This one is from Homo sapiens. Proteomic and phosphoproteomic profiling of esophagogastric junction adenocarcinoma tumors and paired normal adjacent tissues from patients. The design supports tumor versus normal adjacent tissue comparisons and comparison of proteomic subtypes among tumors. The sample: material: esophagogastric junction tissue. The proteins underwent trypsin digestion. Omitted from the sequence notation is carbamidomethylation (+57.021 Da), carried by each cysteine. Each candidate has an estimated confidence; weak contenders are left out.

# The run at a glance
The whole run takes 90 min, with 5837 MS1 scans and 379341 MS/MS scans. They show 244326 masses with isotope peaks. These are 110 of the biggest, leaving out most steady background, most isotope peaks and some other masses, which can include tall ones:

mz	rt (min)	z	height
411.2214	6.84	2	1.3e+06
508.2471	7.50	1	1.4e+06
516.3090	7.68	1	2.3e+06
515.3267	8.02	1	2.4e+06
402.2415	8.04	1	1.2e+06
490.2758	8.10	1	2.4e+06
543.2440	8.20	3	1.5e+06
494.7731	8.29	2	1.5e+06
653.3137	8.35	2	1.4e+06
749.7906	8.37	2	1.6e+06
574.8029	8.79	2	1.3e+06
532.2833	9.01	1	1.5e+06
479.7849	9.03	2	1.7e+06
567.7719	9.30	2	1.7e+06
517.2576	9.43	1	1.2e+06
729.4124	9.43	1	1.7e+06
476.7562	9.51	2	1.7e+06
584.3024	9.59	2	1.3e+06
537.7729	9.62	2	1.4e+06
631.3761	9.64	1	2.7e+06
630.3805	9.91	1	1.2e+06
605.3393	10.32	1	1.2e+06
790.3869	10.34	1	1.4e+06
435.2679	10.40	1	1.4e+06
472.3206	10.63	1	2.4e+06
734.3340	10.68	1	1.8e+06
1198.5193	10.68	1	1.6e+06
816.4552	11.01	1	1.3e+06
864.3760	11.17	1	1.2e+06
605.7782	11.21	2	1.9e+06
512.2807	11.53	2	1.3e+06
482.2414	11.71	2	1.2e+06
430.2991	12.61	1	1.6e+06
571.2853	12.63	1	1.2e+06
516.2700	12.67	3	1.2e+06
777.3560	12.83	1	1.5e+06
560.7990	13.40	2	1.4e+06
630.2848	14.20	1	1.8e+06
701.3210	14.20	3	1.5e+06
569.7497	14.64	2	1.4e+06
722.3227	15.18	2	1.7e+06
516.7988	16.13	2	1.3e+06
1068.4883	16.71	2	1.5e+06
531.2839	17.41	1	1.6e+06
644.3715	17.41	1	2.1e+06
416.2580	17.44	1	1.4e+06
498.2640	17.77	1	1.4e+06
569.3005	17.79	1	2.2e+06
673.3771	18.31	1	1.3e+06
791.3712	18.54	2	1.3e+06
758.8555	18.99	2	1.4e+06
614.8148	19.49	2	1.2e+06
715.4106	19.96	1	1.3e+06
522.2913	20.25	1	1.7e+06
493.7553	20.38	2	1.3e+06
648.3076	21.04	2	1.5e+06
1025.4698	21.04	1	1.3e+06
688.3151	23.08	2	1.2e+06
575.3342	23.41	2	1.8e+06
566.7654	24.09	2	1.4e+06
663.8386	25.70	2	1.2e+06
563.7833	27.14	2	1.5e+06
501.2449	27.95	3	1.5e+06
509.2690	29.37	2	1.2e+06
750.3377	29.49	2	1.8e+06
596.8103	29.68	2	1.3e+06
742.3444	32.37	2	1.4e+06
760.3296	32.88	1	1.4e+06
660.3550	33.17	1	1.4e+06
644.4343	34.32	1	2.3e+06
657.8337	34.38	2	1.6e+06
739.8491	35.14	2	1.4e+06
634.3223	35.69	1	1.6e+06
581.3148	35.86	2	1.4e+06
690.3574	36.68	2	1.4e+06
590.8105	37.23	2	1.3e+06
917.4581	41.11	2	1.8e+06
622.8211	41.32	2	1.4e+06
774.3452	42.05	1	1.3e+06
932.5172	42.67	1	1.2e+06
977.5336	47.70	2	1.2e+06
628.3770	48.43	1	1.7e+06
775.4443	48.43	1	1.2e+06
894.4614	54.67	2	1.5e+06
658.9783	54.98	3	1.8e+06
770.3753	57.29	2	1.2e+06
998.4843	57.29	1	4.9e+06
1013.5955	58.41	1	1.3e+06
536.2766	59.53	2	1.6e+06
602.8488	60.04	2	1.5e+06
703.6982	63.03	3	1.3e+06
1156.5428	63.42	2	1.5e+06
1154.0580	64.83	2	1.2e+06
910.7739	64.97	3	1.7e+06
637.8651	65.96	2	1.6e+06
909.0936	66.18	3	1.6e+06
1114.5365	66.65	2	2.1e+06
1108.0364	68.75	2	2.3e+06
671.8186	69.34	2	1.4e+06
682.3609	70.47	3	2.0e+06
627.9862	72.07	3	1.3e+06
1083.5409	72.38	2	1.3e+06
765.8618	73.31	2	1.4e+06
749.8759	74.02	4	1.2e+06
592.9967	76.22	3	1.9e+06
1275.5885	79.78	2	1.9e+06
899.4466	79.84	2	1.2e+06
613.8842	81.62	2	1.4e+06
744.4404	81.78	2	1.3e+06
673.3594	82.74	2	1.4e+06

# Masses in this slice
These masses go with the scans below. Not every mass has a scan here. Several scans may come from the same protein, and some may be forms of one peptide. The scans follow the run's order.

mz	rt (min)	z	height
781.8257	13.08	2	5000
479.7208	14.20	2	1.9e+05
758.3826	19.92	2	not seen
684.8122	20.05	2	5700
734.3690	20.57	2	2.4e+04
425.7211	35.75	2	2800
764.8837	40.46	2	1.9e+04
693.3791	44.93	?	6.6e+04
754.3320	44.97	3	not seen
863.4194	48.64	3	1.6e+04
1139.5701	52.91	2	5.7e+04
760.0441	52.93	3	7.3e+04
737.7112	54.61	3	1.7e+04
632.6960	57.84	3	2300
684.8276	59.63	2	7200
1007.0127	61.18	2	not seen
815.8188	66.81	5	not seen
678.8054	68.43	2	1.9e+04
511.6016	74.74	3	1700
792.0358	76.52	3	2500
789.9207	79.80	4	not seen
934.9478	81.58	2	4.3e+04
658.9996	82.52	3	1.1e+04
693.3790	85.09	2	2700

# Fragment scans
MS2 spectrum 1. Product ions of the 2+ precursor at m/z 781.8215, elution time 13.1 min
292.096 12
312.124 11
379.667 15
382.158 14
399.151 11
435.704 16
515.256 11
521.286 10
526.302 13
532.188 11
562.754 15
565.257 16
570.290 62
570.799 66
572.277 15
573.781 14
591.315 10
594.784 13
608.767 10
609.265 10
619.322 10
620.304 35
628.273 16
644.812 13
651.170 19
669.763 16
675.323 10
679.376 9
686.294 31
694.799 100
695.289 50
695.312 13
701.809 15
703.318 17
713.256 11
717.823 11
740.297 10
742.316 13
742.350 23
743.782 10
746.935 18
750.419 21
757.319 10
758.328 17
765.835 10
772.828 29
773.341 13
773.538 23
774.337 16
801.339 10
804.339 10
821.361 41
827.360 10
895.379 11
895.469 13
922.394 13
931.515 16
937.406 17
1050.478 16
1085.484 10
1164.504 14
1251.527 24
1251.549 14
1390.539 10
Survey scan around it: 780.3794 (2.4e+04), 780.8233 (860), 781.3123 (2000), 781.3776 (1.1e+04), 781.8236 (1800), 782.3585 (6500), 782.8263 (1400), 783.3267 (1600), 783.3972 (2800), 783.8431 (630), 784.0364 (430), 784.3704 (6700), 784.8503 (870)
Best candidate: SSHSDLDSDSELDR 60%
Fragment assignments:
b3+ 312.124
b6-H2O+ 609.265
y12-NH3++ 686.294
y12++ 694.799
p-H2O++ 772.828
y7-NH3+ 804.339
y7+ 821.361
y10+ 1164.504
y11+ 1251.527

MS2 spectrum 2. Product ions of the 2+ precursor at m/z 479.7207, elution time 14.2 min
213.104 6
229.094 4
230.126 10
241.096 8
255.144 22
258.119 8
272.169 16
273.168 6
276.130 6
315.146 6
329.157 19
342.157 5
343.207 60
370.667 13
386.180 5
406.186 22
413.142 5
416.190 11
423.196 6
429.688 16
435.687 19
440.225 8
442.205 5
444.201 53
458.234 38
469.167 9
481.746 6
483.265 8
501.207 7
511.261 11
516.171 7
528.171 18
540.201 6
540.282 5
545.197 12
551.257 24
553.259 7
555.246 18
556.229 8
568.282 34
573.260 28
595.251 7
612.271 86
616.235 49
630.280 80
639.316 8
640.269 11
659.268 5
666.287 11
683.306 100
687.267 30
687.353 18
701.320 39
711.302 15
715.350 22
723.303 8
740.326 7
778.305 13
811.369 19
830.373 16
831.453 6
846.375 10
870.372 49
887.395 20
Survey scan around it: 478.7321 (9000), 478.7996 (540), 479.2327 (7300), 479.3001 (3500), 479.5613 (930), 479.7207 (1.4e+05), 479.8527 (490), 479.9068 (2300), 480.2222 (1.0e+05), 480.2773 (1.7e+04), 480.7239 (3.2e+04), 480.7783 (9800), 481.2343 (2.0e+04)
Best candidate: no reliable match

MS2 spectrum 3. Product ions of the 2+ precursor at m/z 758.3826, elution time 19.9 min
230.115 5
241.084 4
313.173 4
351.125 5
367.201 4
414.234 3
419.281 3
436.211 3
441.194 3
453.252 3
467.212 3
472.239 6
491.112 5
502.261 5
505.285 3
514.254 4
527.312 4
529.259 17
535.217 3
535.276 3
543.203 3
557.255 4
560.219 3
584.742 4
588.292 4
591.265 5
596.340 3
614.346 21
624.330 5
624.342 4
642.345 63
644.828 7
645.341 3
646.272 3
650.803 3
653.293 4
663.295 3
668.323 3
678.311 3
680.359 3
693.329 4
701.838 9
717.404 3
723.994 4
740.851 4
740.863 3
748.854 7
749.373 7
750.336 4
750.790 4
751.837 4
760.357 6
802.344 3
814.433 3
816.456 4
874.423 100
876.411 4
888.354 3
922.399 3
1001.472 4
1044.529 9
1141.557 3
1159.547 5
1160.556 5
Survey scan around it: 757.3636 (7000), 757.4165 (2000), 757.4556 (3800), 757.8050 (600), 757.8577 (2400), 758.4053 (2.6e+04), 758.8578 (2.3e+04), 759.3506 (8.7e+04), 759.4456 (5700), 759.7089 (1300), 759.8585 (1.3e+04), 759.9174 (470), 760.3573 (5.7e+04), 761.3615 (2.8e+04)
Best candidate: LDKDGIPVSSEAER 99%
Fragment assignments:
KDGI internal 414.234
b4+ 472.239
y10-NH3++ 514.254
b5+ 529.259
y5+ 591.265
a6+ 614.346
b6-H2O+ 624.330
b6+ 642.345
y6+ 678.311
y13-NH3++ 693.329
y13++ 701.838
p-H2O++ 749.373
y7-NH3+ 760.357
y8+ 874.423
y10+ 1044.529
b11+ 1141.557
y11+ 1159.547
y11+ isotope 1160.556

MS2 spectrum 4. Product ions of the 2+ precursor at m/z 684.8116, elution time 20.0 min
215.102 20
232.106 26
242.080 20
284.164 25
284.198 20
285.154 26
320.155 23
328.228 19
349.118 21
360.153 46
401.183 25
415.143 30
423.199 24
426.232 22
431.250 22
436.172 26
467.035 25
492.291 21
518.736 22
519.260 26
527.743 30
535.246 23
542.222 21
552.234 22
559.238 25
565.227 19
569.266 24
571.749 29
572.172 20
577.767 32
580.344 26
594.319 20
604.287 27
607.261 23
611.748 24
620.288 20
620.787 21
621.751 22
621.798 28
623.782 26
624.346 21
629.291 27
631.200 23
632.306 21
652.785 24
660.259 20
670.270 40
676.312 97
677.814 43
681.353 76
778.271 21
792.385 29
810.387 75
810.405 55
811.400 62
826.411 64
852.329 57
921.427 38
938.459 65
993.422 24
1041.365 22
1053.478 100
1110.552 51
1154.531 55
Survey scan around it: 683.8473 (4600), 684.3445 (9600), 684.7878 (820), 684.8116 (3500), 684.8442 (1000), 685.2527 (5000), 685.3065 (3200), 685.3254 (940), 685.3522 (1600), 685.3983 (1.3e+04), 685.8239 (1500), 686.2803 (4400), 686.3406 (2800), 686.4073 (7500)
Best candidate: DVTDQESYANVK 99%
Fragment assignments:
b2+ 215.102
ANV internal 285.154
y9-NH3++ 518.736
b5+ 559.238
y10-NH3++ 569.266
y10++ 577.767
y5+ 594.319
b6-H2O+ 670.270
p-NH3++ 676.312
y6+ 681.353
y7-H2O+ 792.385
y7+ 810.405
y8-NH3+ 921.427
y8+ 938.459
y9+ 1053.478
y10+ 1154.531

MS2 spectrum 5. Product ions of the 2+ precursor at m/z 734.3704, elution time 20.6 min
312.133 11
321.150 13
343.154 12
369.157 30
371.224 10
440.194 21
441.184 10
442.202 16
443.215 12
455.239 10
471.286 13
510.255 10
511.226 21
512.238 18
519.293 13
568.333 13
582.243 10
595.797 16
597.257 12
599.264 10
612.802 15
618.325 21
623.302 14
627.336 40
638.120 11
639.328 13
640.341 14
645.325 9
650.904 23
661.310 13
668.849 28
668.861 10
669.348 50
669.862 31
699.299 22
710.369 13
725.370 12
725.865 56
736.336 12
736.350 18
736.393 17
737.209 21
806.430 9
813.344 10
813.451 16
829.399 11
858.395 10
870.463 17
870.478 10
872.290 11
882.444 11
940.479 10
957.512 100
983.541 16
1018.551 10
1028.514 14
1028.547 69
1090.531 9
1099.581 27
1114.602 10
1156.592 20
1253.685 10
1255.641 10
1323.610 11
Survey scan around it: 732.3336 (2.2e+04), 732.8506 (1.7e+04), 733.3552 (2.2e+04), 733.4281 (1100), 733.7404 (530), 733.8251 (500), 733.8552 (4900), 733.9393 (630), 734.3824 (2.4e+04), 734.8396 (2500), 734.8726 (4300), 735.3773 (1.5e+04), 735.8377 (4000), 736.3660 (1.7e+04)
Best candidate: (+26.02)-MGPGAASGGERPNLK 70%
Fragment assignments:
b3+ 312.133
b4+ 369.157
b5+ 440.194
y4+ 471.286
b6+ 511.226
y13-H2O++ 618.325
y13++ 627.336
b14++ 661.310
p-H2O++ 725.370
p-NH3++ 725.865
y7+ 813.451
y8+ 870.478
y9-NH3+ 940.479
y9+ 957.512
y10+ 1028.547
y11+ 1099.581
y12+ 1156.592

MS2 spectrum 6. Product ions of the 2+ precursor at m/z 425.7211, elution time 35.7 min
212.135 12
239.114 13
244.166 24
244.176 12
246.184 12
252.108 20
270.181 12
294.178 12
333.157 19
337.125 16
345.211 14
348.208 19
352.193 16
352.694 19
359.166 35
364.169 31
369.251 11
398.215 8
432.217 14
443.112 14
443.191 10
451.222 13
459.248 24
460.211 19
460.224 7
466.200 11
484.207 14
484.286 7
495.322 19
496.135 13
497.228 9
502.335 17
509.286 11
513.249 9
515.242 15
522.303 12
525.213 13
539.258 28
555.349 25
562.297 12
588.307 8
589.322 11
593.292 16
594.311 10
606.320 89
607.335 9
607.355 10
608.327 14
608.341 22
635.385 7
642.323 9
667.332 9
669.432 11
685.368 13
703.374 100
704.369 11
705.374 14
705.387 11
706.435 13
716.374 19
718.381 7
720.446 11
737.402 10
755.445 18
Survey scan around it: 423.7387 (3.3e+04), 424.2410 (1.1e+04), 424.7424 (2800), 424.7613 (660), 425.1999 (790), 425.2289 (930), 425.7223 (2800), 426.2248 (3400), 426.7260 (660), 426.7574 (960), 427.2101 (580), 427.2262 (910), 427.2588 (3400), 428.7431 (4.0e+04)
Best candidate: FPFNTPK 85%
Fragment assignments:
y2+ 244.166
y3+ 345.211
y6++ 352.193
y4+ 459.248
y5-H2O+ 588.307
y5+ 606.320
y6-H2O+ 685.368
y6+ 703.374

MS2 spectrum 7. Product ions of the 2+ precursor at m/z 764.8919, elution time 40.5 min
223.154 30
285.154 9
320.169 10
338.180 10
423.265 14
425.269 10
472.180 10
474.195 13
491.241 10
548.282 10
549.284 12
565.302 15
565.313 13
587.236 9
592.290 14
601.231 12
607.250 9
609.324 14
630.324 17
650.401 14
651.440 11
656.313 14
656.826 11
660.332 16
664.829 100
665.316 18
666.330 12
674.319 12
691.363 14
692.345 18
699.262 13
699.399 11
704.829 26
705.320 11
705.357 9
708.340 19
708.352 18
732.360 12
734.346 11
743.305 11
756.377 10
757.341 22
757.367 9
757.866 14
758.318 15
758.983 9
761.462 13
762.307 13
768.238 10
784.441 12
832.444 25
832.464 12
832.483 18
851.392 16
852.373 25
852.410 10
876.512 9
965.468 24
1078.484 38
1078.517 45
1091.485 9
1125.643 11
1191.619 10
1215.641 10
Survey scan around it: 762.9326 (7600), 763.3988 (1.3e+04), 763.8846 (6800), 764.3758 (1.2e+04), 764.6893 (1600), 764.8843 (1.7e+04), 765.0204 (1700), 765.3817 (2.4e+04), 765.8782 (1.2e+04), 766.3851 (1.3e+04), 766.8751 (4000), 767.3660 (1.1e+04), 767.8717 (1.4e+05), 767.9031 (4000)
Best candidate: LSHLNLCVTNAMR 99%
Fragment assignments:
b3-H2O+ 320.169
b3+ 338.180
y4+ 491.241
b5-NH3+ 548.282
b5+ 565.313
y5+ 592.290
y11++ 664.829
y6+ 691.363
y12++ 708.352
p-NH3++ 756.377
y7+ 851.392
y9+ 1078.517

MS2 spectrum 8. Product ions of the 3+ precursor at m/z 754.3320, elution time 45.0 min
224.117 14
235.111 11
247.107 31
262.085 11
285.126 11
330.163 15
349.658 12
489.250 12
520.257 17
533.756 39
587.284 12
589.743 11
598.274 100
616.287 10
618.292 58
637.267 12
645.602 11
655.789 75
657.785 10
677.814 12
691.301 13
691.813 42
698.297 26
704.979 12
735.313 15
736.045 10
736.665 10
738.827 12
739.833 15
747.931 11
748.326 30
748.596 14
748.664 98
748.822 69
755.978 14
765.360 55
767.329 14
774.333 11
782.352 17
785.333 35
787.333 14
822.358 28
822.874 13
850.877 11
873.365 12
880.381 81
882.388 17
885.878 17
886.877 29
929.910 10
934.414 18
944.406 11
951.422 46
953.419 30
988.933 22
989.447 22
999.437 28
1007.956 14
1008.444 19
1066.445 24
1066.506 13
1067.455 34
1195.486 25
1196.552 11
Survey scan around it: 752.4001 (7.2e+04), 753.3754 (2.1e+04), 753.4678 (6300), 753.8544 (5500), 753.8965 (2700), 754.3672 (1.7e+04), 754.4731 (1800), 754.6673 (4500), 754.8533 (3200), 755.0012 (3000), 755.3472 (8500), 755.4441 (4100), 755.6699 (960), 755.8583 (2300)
Best candidate: FHEFHSPALEDADFENKPM 99%
Fragment assignments:
y2+ 247.107
b5++ 349.658
y4+ 489.250
b9++ 533.756
y10-NH3++ 589.743
b10++ 598.274
y5+ 618.292
b11++ 655.789
b12++ 691.301
b5+ 698.297
y13++ 738.827
b13-H2O++ 739.833
p-H2O+++ 748.326
p-NH3+++ 748.664
b13++ 748.822
y6+ 765.360
b6-H2O+ 767.329
y14++ 782.352
b6+ 785.333
b14++ 822.358
y15++ 850.877
y7+ 880.381
b7+ 882.388
b15++ 886.877
y8-NH3+ 934.414
y8+ 951.422
b8+ 953.419
y17++ 988.933
b17-NH3++ 999.437
b17++ 1007.956
y9+ 1066.445
b9+ 1066.506
y10+ 1195.486

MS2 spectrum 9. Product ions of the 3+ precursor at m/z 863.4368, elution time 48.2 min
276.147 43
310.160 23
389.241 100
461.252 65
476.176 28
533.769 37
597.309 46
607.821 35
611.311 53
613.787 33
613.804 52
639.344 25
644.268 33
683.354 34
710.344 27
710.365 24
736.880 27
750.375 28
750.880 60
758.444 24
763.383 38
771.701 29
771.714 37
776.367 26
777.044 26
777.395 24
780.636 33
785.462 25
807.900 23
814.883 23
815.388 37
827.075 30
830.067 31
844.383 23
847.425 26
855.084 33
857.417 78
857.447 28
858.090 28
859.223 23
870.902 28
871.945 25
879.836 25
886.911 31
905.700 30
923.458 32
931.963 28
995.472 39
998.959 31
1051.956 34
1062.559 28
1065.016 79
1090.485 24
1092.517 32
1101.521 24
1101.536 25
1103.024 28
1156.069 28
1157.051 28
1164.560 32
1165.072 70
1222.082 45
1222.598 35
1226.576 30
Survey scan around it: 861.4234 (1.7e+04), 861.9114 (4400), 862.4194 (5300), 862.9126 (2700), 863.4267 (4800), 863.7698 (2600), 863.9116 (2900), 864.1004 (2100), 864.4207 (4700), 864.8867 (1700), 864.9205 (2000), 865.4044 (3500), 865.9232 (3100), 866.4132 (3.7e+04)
Best candidate: FLQAHEHLSWLHEINSQELEK 99%
Fragment assignments:
y3+ 389.241
b5+ 597.309
y10++ 613.804
b12++ 750.375
y12++ 763.383
b13++ 814.883
b13++ isotope 815.388
y7+ 847.425
p-H2O+++ 857.417
y15-NH3++ 923.458
y15++ 931.963
y17++ 1065.016
y19-NH3++ 1156.069
b19++ 1157.051
y19++ 1164.560
y19++ isotope 1165.072
y10+ 1226.576

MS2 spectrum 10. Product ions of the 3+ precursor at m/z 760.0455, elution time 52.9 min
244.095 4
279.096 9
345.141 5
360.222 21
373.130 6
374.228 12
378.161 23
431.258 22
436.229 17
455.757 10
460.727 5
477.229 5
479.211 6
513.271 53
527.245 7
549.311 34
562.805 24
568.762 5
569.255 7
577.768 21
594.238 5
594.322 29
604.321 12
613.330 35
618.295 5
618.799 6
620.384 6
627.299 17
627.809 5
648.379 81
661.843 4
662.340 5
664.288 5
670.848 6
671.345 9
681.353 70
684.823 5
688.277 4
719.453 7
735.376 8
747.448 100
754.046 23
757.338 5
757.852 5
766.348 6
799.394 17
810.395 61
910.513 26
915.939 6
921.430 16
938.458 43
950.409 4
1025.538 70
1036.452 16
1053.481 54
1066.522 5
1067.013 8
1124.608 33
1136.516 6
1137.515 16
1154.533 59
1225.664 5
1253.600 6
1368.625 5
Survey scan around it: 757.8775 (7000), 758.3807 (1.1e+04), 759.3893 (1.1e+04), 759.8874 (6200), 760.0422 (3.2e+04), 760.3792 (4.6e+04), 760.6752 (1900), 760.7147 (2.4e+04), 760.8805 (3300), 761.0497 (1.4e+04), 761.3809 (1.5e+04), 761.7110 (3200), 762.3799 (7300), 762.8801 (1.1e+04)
Relative to scan 4, this peptide measures about 909.51 Da heavier. Recurring here: that scan's y5+, y6+, y7+, y8+, y9+, y10+ and y10++. Moved by the same mass: that scan's b2+ to 1124.608 (b11+ here).
Best candidate: GAHGIIVVYDVTDQESYANVK 99%
Fragment assignments:
YD internal 279.096
TDQ internal 345.141
y3+ 360.222
b8++ 374.228
y4+ 431.258
b5+ 436.229
b9++ 455.757
y8-H2O++ 460.727
VVYD internal 477.229
YDVT internal 479.211
b10++ 513.271
y9++ 527.245
b6+ 549.311
b11++ 562.805
y10-H2O++ 568.762
y10-NH3++ 569.255
y10++ 577.768
y5+ 594.322
b12-H2O++ 604.321
b12++ 613.330
y11-H2O++ 618.295
y11-H2O++ isotope 618.799
a7+ 620.384
y11++ 627.299
b7+ 648.379
b13-H2O++ 661.843
b13-H2O++ isotope 662.340
b13++ 670.848
b13++ isotope 671.345
y6+ 681.353
y12++ 684.823
a8+ 719.453
b8+ 747.448
p-H2O+++ 754.046
y13-H2O++ 757.338
y13++ 766.348
b15++ 799.394
y7+ 810.395
b9+ 910.513
b17-NH3++ 915.939
y8-NH3+ 921.430
y8+ 938.458
b10+ 1025.538
y9-NH3+ 1036.452
y9+ 1053.481
b20++ 1066.522
y19-NH3++ 1067.013
b11+ 1124.608
y10-H2O+ 1136.516
y10-NH3+ 1137.515
y10+ 1154.533
b12+ 1225.664
y11+ 1253.600
y12+ 1368.625

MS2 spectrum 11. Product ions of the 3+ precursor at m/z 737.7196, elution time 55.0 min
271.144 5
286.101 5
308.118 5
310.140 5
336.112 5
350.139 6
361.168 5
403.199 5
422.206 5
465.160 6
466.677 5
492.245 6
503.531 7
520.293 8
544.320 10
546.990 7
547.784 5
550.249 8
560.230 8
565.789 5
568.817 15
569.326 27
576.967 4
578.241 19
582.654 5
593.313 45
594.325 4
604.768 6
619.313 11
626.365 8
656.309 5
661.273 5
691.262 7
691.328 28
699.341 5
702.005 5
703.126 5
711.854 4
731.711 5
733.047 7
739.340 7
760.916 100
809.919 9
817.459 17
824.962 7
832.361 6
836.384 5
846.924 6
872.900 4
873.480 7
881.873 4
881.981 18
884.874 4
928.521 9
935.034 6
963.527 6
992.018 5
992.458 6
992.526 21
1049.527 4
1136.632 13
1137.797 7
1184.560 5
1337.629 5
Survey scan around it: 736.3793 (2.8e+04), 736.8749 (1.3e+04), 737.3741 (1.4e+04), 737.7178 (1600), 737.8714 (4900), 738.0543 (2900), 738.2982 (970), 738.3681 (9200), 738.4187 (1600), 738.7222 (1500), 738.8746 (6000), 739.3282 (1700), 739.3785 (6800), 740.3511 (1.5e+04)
Best candidate: LDGYELPSSLPPHLVPPSHR 90%
Fragment assignments:
DGYE internal 465.160
y9++ 520.293
PPHLV internal 544.320
a5+ 550.249
b5-H2O+ 560.230
y10++ 568.817
b5+ 578.241
y5+ 593.313
b6+ 691.328
p-H2O+++ 731.711
y14++ 760.916
b15++ 809.919
y15++ 817.459
y16-NH3++ 873.480
y16++ 881.981
y17++ 963.527
y18++ 992.018
y19++ 1049.527
y10+ 1136.632

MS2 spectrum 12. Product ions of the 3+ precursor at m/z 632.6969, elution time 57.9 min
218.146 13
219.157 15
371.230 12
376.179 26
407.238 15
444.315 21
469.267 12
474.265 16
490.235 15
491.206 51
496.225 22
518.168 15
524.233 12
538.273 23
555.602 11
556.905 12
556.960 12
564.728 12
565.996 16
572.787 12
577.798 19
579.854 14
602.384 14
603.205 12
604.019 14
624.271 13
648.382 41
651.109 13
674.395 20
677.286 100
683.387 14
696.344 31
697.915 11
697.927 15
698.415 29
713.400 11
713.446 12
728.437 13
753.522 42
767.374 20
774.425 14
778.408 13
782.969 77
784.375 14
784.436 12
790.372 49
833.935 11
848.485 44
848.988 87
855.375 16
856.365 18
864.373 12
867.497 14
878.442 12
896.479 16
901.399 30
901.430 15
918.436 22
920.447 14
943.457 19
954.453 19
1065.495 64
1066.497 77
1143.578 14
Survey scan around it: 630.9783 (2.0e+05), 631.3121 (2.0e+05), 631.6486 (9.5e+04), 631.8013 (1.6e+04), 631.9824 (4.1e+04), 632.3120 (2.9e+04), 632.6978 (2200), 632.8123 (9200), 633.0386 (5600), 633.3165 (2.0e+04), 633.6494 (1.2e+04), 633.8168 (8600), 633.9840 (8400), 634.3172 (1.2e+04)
Best candidate: SIMGLVHGPNHPLVLLAK 90%
Fragment assignments:
y2+ 218.146
y4+ 444.315
y16+++ 565.996
y11++ 579.854
y12++ 648.382
y13++ 697.915
y7+ 753.522
b15-H2O++ 774.425
y15++ 782.969
y16++ 848.485
y16++ isotope 848.988
b11+ 1143.578

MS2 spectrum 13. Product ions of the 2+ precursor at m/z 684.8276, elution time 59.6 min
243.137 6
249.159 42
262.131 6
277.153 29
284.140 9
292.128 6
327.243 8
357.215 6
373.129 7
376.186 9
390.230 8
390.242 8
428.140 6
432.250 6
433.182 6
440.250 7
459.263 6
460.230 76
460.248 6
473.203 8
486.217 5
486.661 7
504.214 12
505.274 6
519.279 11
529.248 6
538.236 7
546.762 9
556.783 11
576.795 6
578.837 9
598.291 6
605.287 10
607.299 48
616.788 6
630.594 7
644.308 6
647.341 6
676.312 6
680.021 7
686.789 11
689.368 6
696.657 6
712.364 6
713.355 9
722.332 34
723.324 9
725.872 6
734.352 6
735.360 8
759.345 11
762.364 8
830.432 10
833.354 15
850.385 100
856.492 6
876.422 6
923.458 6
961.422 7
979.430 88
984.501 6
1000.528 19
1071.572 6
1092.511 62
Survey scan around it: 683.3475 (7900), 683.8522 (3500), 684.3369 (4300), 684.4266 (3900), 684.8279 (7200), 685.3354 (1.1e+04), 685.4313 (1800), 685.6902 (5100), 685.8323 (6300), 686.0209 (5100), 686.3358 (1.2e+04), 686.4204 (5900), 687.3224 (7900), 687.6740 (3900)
Best candidate: YLLEQDFPGMR 99%
Fragment assignments:
a2+ 249.159
b2+ 277.153
b3+ 390.242
y4+ 460.230
LEQD internal 486.217
b4+ 519.279
y9++ 546.762
y5+ 607.299
b5+ 647.341
p-NH3++ 676.312
y6+ 722.332
b6+ 762.364
y7-NH3+ 833.354
y7+ 850.385
y8-H2O+ 961.422
y8+ 979.430
y9+ 1092.511

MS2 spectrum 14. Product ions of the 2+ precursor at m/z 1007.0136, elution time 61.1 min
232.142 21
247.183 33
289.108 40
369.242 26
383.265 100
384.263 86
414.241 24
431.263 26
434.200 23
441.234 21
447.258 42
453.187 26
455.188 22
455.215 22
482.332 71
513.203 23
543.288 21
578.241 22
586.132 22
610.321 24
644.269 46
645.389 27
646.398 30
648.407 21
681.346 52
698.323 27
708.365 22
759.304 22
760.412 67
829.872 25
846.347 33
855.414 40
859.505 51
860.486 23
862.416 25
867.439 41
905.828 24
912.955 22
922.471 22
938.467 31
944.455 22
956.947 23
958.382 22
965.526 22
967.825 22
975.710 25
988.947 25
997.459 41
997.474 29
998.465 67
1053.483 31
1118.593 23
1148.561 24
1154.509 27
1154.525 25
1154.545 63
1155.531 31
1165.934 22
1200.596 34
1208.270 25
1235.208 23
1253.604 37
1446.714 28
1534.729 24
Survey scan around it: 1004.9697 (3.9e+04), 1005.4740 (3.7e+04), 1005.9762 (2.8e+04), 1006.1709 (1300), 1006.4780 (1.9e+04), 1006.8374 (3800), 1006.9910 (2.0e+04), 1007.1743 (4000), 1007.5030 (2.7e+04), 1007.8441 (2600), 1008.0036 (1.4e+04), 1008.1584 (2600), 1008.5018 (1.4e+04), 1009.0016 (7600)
Compared with scan 10, this peptide measures about 265.10 Da lighter. Recurring here: scan 10's y4+, y6+, y8+, y9+, y10+ and y11+. Shifted by that mass: that scan's b11+ to 859.505 (b8+ here).
Best candidate: GIIVVYDVTDQESYANVK 99%
Fragment assignments:
b4+ 383.265
y4-NH3+ 414.241
y4+ 431.263
b5+ 482.332
b6+ 645.389
y6+ 681.346
b7+ 760.412
b8+ 859.505
y16-H2O++ 912.955
y8+ 938.467
y9+ 1053.483
y10+ 1154.525
y10+ isotope 1155.531
y11+ 1253.604

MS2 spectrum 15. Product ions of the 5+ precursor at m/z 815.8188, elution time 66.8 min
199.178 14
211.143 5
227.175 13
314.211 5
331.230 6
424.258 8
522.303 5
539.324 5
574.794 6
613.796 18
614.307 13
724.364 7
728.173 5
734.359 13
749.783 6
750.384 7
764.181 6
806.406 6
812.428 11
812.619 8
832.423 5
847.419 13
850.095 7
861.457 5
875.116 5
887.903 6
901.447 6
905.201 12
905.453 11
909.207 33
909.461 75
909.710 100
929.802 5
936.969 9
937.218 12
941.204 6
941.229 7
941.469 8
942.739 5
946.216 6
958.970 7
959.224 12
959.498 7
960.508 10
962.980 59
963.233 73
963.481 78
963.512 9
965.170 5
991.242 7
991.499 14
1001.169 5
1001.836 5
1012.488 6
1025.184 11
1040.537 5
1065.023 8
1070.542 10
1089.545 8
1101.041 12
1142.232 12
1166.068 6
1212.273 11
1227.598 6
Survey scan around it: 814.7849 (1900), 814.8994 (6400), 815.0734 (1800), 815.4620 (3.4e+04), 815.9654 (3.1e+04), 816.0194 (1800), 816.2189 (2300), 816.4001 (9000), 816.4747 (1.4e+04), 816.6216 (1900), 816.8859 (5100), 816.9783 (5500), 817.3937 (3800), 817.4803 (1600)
Compared with scan 9, this peptide measures about 1486.77 Da heavier. Recurring here: scan 9's y7+, y10++ and y17++.
Best candidate: LLSQPISQHGQLANFLQAHEHLSWLHEINSQELEK 90%
Fragment assignments:
a2+ 199.178
b2+ 227.175
b3+ 314.211
b4-H2O+ 424.258
b5+ 539.324
y10++ 613.796
p-NH3^5 812.428
y7+ 847.419
y22+++ 901.447
y8+ 960.508
y17++ 1065.023
y9+ 1089.545

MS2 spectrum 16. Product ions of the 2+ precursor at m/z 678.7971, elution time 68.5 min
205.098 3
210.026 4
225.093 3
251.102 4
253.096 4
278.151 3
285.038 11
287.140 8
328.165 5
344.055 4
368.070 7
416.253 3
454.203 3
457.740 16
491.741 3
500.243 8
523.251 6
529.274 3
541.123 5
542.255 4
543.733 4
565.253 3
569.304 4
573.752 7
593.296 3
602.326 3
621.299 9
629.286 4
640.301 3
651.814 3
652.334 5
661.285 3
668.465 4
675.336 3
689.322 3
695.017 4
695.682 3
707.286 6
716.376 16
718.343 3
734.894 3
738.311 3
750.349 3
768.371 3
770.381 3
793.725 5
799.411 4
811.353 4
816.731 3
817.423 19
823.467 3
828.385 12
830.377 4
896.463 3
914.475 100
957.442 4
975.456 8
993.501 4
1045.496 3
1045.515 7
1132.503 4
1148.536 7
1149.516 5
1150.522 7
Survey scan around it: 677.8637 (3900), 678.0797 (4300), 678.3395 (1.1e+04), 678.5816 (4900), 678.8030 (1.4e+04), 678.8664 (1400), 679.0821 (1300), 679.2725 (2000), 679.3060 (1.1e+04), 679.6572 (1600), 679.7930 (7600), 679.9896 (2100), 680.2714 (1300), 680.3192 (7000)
Best candidate: NATNVEQAFMTM 85%
Fragment assignments:
y2+ 251.102
b3+ 287.140
b5+ 500.243
b6+ 629.286
b8-NH3+ 811.353
b8+ 828.385
b9-H2O+ 957.442
b9+ 975.456

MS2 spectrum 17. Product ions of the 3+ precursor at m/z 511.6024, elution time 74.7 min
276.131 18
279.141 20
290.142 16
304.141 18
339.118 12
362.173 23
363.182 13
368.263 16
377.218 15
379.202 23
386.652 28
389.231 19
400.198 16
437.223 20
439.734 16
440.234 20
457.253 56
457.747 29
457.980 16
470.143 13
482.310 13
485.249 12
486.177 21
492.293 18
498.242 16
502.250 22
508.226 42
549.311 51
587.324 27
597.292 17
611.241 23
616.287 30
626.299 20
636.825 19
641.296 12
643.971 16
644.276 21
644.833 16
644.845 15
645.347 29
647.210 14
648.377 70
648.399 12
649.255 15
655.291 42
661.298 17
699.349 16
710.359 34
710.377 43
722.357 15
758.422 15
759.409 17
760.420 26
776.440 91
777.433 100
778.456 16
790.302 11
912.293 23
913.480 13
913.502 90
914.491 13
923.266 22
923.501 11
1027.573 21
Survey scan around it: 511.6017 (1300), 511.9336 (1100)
Best candidate: LMDFIHQVGLFGR 99%
Fragment assignments:
y3+ 379.202
y8++ 457.253
y4+ 492.293
y5+ 549.311
y10++ 587.324
y11++ 644.845
y6+ 648.377
y12++ 710.359
y7-NH3+ 759.409
y7+ 776.440
y8+ 913.502

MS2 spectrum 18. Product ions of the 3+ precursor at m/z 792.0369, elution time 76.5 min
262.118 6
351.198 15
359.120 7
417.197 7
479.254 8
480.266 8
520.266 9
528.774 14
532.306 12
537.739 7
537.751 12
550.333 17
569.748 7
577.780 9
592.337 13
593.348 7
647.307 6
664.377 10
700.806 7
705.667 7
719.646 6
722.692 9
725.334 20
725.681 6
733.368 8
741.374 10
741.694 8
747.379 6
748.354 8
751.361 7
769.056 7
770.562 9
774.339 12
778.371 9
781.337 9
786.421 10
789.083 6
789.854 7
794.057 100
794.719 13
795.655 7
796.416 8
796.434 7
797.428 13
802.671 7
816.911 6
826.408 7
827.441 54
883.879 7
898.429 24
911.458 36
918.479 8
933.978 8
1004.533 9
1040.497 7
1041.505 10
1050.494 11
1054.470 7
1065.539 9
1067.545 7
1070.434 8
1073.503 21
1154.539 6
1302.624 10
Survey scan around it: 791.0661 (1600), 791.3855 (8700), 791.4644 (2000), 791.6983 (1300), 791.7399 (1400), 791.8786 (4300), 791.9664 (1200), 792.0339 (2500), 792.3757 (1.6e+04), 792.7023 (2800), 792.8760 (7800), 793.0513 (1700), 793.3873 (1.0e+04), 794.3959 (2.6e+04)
Best candidate: IHIVSNYMDFNEDGFLQGFK 99%
Fragment assignments:
y3+ 351.198
NED internal 359.120
y4+ 479.254
b5+ 550.333
y10++ 577.780
y5+ 592.337
b6+ 664.377
y13++ 774.339
b13-NH3++ 781.337
b13++ 789.854
y7+ 796.434
b7+ 827.441
y8+ 911.458
y9+ 1040.497
b9+ 1073.503
y10+ 1154.539

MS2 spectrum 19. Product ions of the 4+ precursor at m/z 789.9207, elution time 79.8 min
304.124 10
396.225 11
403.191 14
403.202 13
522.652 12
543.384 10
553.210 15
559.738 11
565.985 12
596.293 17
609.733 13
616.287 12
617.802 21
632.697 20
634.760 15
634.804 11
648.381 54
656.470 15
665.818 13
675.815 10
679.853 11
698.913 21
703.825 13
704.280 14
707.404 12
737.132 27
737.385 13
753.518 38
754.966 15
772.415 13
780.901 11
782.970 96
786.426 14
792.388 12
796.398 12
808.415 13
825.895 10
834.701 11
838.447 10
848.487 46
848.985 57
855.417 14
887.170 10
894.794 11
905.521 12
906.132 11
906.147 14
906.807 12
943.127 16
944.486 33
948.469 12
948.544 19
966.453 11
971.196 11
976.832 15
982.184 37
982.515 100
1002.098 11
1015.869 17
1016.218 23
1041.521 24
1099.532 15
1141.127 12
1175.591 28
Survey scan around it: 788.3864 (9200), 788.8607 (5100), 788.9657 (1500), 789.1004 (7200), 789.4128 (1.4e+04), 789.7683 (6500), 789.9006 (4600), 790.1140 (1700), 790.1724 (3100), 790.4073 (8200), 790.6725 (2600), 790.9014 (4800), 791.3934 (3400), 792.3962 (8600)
Relative to scan 12, the neutral mass is about 1260.58 Da heavier. Shared peaks include scan 12's y7+, y12++, y15++, y16++ and y16+++.
Best candidate: LVIDWHNYGYSIMGLVHGPNHPLVLLAK 90%
Fragment assignments:
y5+ 543.384
DWHN internal 553.210
y16+++ 565.985
y18+++ 632.697
y12++ 648.381
y6+ 656.470
b11-H2O++ 665.818
y7+ 753.518
y15++ 782.970
y16++ 848.487
y16++ isotope 848.985
y24+++ 906.147
y25+++ 944.486
y18++ 948.544
y26+++ 982.184
y26+++ isotope 982.515
b8+ 1041.521

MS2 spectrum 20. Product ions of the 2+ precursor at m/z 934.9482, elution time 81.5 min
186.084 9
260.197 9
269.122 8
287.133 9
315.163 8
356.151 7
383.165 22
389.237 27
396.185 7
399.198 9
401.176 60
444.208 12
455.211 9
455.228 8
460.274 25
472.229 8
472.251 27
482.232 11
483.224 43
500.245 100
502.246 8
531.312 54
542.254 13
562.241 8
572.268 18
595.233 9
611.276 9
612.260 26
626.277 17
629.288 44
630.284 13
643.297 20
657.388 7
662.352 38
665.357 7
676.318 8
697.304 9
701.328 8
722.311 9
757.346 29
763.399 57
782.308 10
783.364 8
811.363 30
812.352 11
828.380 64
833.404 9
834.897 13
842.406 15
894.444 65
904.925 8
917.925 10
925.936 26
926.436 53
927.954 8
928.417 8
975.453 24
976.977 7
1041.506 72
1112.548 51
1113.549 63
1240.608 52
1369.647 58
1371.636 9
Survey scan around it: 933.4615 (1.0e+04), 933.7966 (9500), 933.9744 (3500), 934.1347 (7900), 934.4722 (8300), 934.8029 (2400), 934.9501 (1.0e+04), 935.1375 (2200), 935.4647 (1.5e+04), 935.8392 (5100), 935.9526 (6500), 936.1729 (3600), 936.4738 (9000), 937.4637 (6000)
Compared with scan 16, this peptide measures about 512.30 Da heavier. Shared peaks include scan 16's b3+, b5+, b6+, b8+ and b9+. Shifted by that mass: that scan's y2+ to 763.399 (y7+ here).
Best candidate: NATNVEQAFMTMAAEIK 99%
Fragment assignments:
b2+ 186.084
y2+ 260.197
b3-H2O+ 269.122
b3+ 287.133
TNV internal 315.163
b4-H2O+ 383.165
y3+ 389.237
b4+ 401.176
TNVE internal 444.208
y4+ 460.274
a5+ 472.251
b5-H2O+ 482.232
b5-NH3+ 483.224
b5+ 500.245
y5+ 531.312
b6-H2O+ 611.276
b6-NH3+ 612.260
b6+ 629.288
y6+ 662.352
y12-H2O++ 676.318
b7+ 757.346
y7+ 763.399
y14-NH3++ 783.364
b8-NH3+ 811.363
b8+ 828.380
y15-H2O++ 833.404
y15++ 842.406
y8+ 894.444
p-H2O++ 925.936
p-NH3++ 926.436
b9+ 975.453
y9+ 1041.506
y10+ 1112.548
y10+ isotope 1113.549
y11+ 1240.608
y12+ 1369.647

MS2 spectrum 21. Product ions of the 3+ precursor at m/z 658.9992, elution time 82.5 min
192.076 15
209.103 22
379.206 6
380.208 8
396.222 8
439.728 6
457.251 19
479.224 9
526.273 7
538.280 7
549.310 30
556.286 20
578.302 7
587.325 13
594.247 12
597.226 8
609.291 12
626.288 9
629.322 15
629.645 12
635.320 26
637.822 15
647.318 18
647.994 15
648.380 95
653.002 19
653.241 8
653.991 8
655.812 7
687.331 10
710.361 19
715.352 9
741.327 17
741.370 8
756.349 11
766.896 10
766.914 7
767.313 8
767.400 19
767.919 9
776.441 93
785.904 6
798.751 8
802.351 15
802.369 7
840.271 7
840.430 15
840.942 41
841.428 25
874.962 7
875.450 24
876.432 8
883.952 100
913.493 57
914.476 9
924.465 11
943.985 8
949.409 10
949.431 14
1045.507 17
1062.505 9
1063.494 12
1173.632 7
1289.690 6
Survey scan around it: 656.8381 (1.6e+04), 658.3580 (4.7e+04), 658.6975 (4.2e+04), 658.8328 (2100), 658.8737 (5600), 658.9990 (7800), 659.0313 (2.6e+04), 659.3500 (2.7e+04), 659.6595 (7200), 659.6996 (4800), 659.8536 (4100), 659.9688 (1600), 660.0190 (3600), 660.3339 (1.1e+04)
Against scan 17, this peptide measures about 442.19 Da heavier. Shared peaks include that scan's y3+, y5+, y6+, y7+, y8+, y8++, y10++ and y12++.
Best candidate: AHSFLMDFIHQVGLFGR 99%
Fragment assignments:
b2+ 209.103
y3+ 379.206
y7-NH3++ 380.208
y8++ 457.251
FIHQ internal 526.273
b5-H2O+ 538.280
y5+ 549.310
b5+ 556.286
y10++ 587.325
y16+++ 635.320
y6+ 648.380
p-H2O+++ 653.002
b11-NH3++ 655.812
b6+ 687.331
y12++ 710.361
y13++ 766.914
y7+ 776.441
b7+ 802.351
y14++ 840.430
y15-H2O++ 874.962
y15-NH3++ 875.450
y15++ 883.952
y8+ 913.493
y16-NH3++ 943.985
b8+ 949.431
b9+ 1062.505
y10+ 1173.632

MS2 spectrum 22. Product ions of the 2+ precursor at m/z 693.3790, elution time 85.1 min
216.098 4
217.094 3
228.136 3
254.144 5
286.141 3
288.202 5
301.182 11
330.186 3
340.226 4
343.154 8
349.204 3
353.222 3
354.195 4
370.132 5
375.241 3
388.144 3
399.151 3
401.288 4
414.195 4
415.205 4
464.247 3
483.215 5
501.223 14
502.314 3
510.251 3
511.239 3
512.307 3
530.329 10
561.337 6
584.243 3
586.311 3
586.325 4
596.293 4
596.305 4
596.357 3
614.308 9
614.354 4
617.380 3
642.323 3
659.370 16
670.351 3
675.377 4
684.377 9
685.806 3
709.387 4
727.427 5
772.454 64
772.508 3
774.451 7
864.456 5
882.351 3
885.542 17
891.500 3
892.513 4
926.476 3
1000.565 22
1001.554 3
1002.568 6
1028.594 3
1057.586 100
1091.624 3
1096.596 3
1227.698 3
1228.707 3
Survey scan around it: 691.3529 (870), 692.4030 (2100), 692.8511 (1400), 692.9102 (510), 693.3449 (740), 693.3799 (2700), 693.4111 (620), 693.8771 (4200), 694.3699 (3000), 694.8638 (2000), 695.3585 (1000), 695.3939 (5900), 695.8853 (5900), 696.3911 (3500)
Best candidate: SAGIGDILEEIIR 99%
Fragment assignments:
b3+ 216.098
GIG internal 228.136
IGD internal 286.141
y2+ 288.202
y3+ 401.288
b6-H2O+ 483.215
b6+ 501.223
y4+ 530.329
b7-H2O+ 596.305
b7+ 614.308
y11++ 614.354
y5+ 659.370
p-H2O++ 684.377
b8-H2O+ 709.387
y6+ 772.454
y7+ 885.542
y8+ 1000.565
y9+ 1057.586
y11+ 1227.698
y11+ isotope 1228.707

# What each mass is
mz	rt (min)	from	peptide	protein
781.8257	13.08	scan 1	SSHSDLDSDSELDR (uncertain)	NUP133, if the peptide is right
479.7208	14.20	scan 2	not assigned	-
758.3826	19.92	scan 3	LDKDGIPVSSEAER	ERGIC3
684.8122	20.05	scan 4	DVTDQESYANVK	RAB1B (or a close relative)
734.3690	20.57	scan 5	(+26.02)-MGPGAASGGERPNLK (uncertain)	RAB1B (or a close relative), if the peptide is right
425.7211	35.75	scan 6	FPFNTPK	ASNS
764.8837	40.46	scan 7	LSHLNLCVTNAMR	ALG1
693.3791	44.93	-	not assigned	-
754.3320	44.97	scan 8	FHEFHSPALEDADFENKPM	EHD4
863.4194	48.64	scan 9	FLQAHEHLSWLHEINSQELEK	NUP133
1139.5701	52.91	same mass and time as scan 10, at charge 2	GAHGIIVVYDVTDQESYANVK	RAB1B
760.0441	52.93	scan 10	GAHGIIVVYDVTDQESYANVK	RAB1B
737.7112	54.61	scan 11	LDGYELPSSLPPHLVPPSHR	EHD4
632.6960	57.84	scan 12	SIMGLVHGPNHPLVLLAK	ALG1
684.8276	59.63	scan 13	YLLEQDFPGMR	EHD4 (or a close relative)
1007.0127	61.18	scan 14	GIIVVYDVTDQESYANVK	RAB1B
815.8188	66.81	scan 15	LLSQPISQHGQLANFLQAHEHLSWLHEINSQELEK	NUP133
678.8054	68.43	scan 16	NATNVEQAFMTM	RAB1B (or a close relative)
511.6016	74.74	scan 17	LMDFIHQVGLFGR	NUP133
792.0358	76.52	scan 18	IHIVSNYMDFNEDGFLQGFK	NT5C3B
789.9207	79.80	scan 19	LVIDWHNYGYSIMGLVHGPNHPLVLLAK	ALG1
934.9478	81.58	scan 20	NATNVEQAFMTMAAEIK	RAB1B (or a close relative)
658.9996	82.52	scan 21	AHSFLMDFIHQVGLFGR	NUP133
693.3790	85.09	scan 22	SAGIGDILEEIIR	NT5C3B

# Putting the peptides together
- Scans 4, 10, 14, 16 and 20: 5 peptides of Ras-related protein Rab-1B (RAB1B, Q9H0U4). These scans cover residues 80-100 and 154-170 of its 201 residues. 3 of the peptides could also come from a close relative. Scan 5 may belong here too.
- Scans 7, 12 and 19: 3 peptides of Chitobiosyldiphosphodolichol beta-mannosyltransferase (ALG1, Q9BT22). These scans cover residues 152-179 and 188-200 of its 464 residues.
- Scans 8, 11 and 13: 3 peptides of EH domain-containing protein 4 (EHD4, Q9H223). These scans cover residues 45-63, 80-90 and 515-534 of its 541 residues. 1 of the peptides could also come from a close relative.
- Scans 9, 15, 17 and 21: 4 peptides of Nuclear pore complex protein Nup133 (NUP133, Q8WUM0). These scans cover residues 607-623 and 914-948 of its 1156 residues. Scan 1 may belong here too.
- Scans 18 and 22: 2 peptides of 7-methylguanosine phosphate-specific 5'-nucleotidase (NT5C3B, Q969T7). These scans cover residues 156-168 and 177-196 of its 300 residues.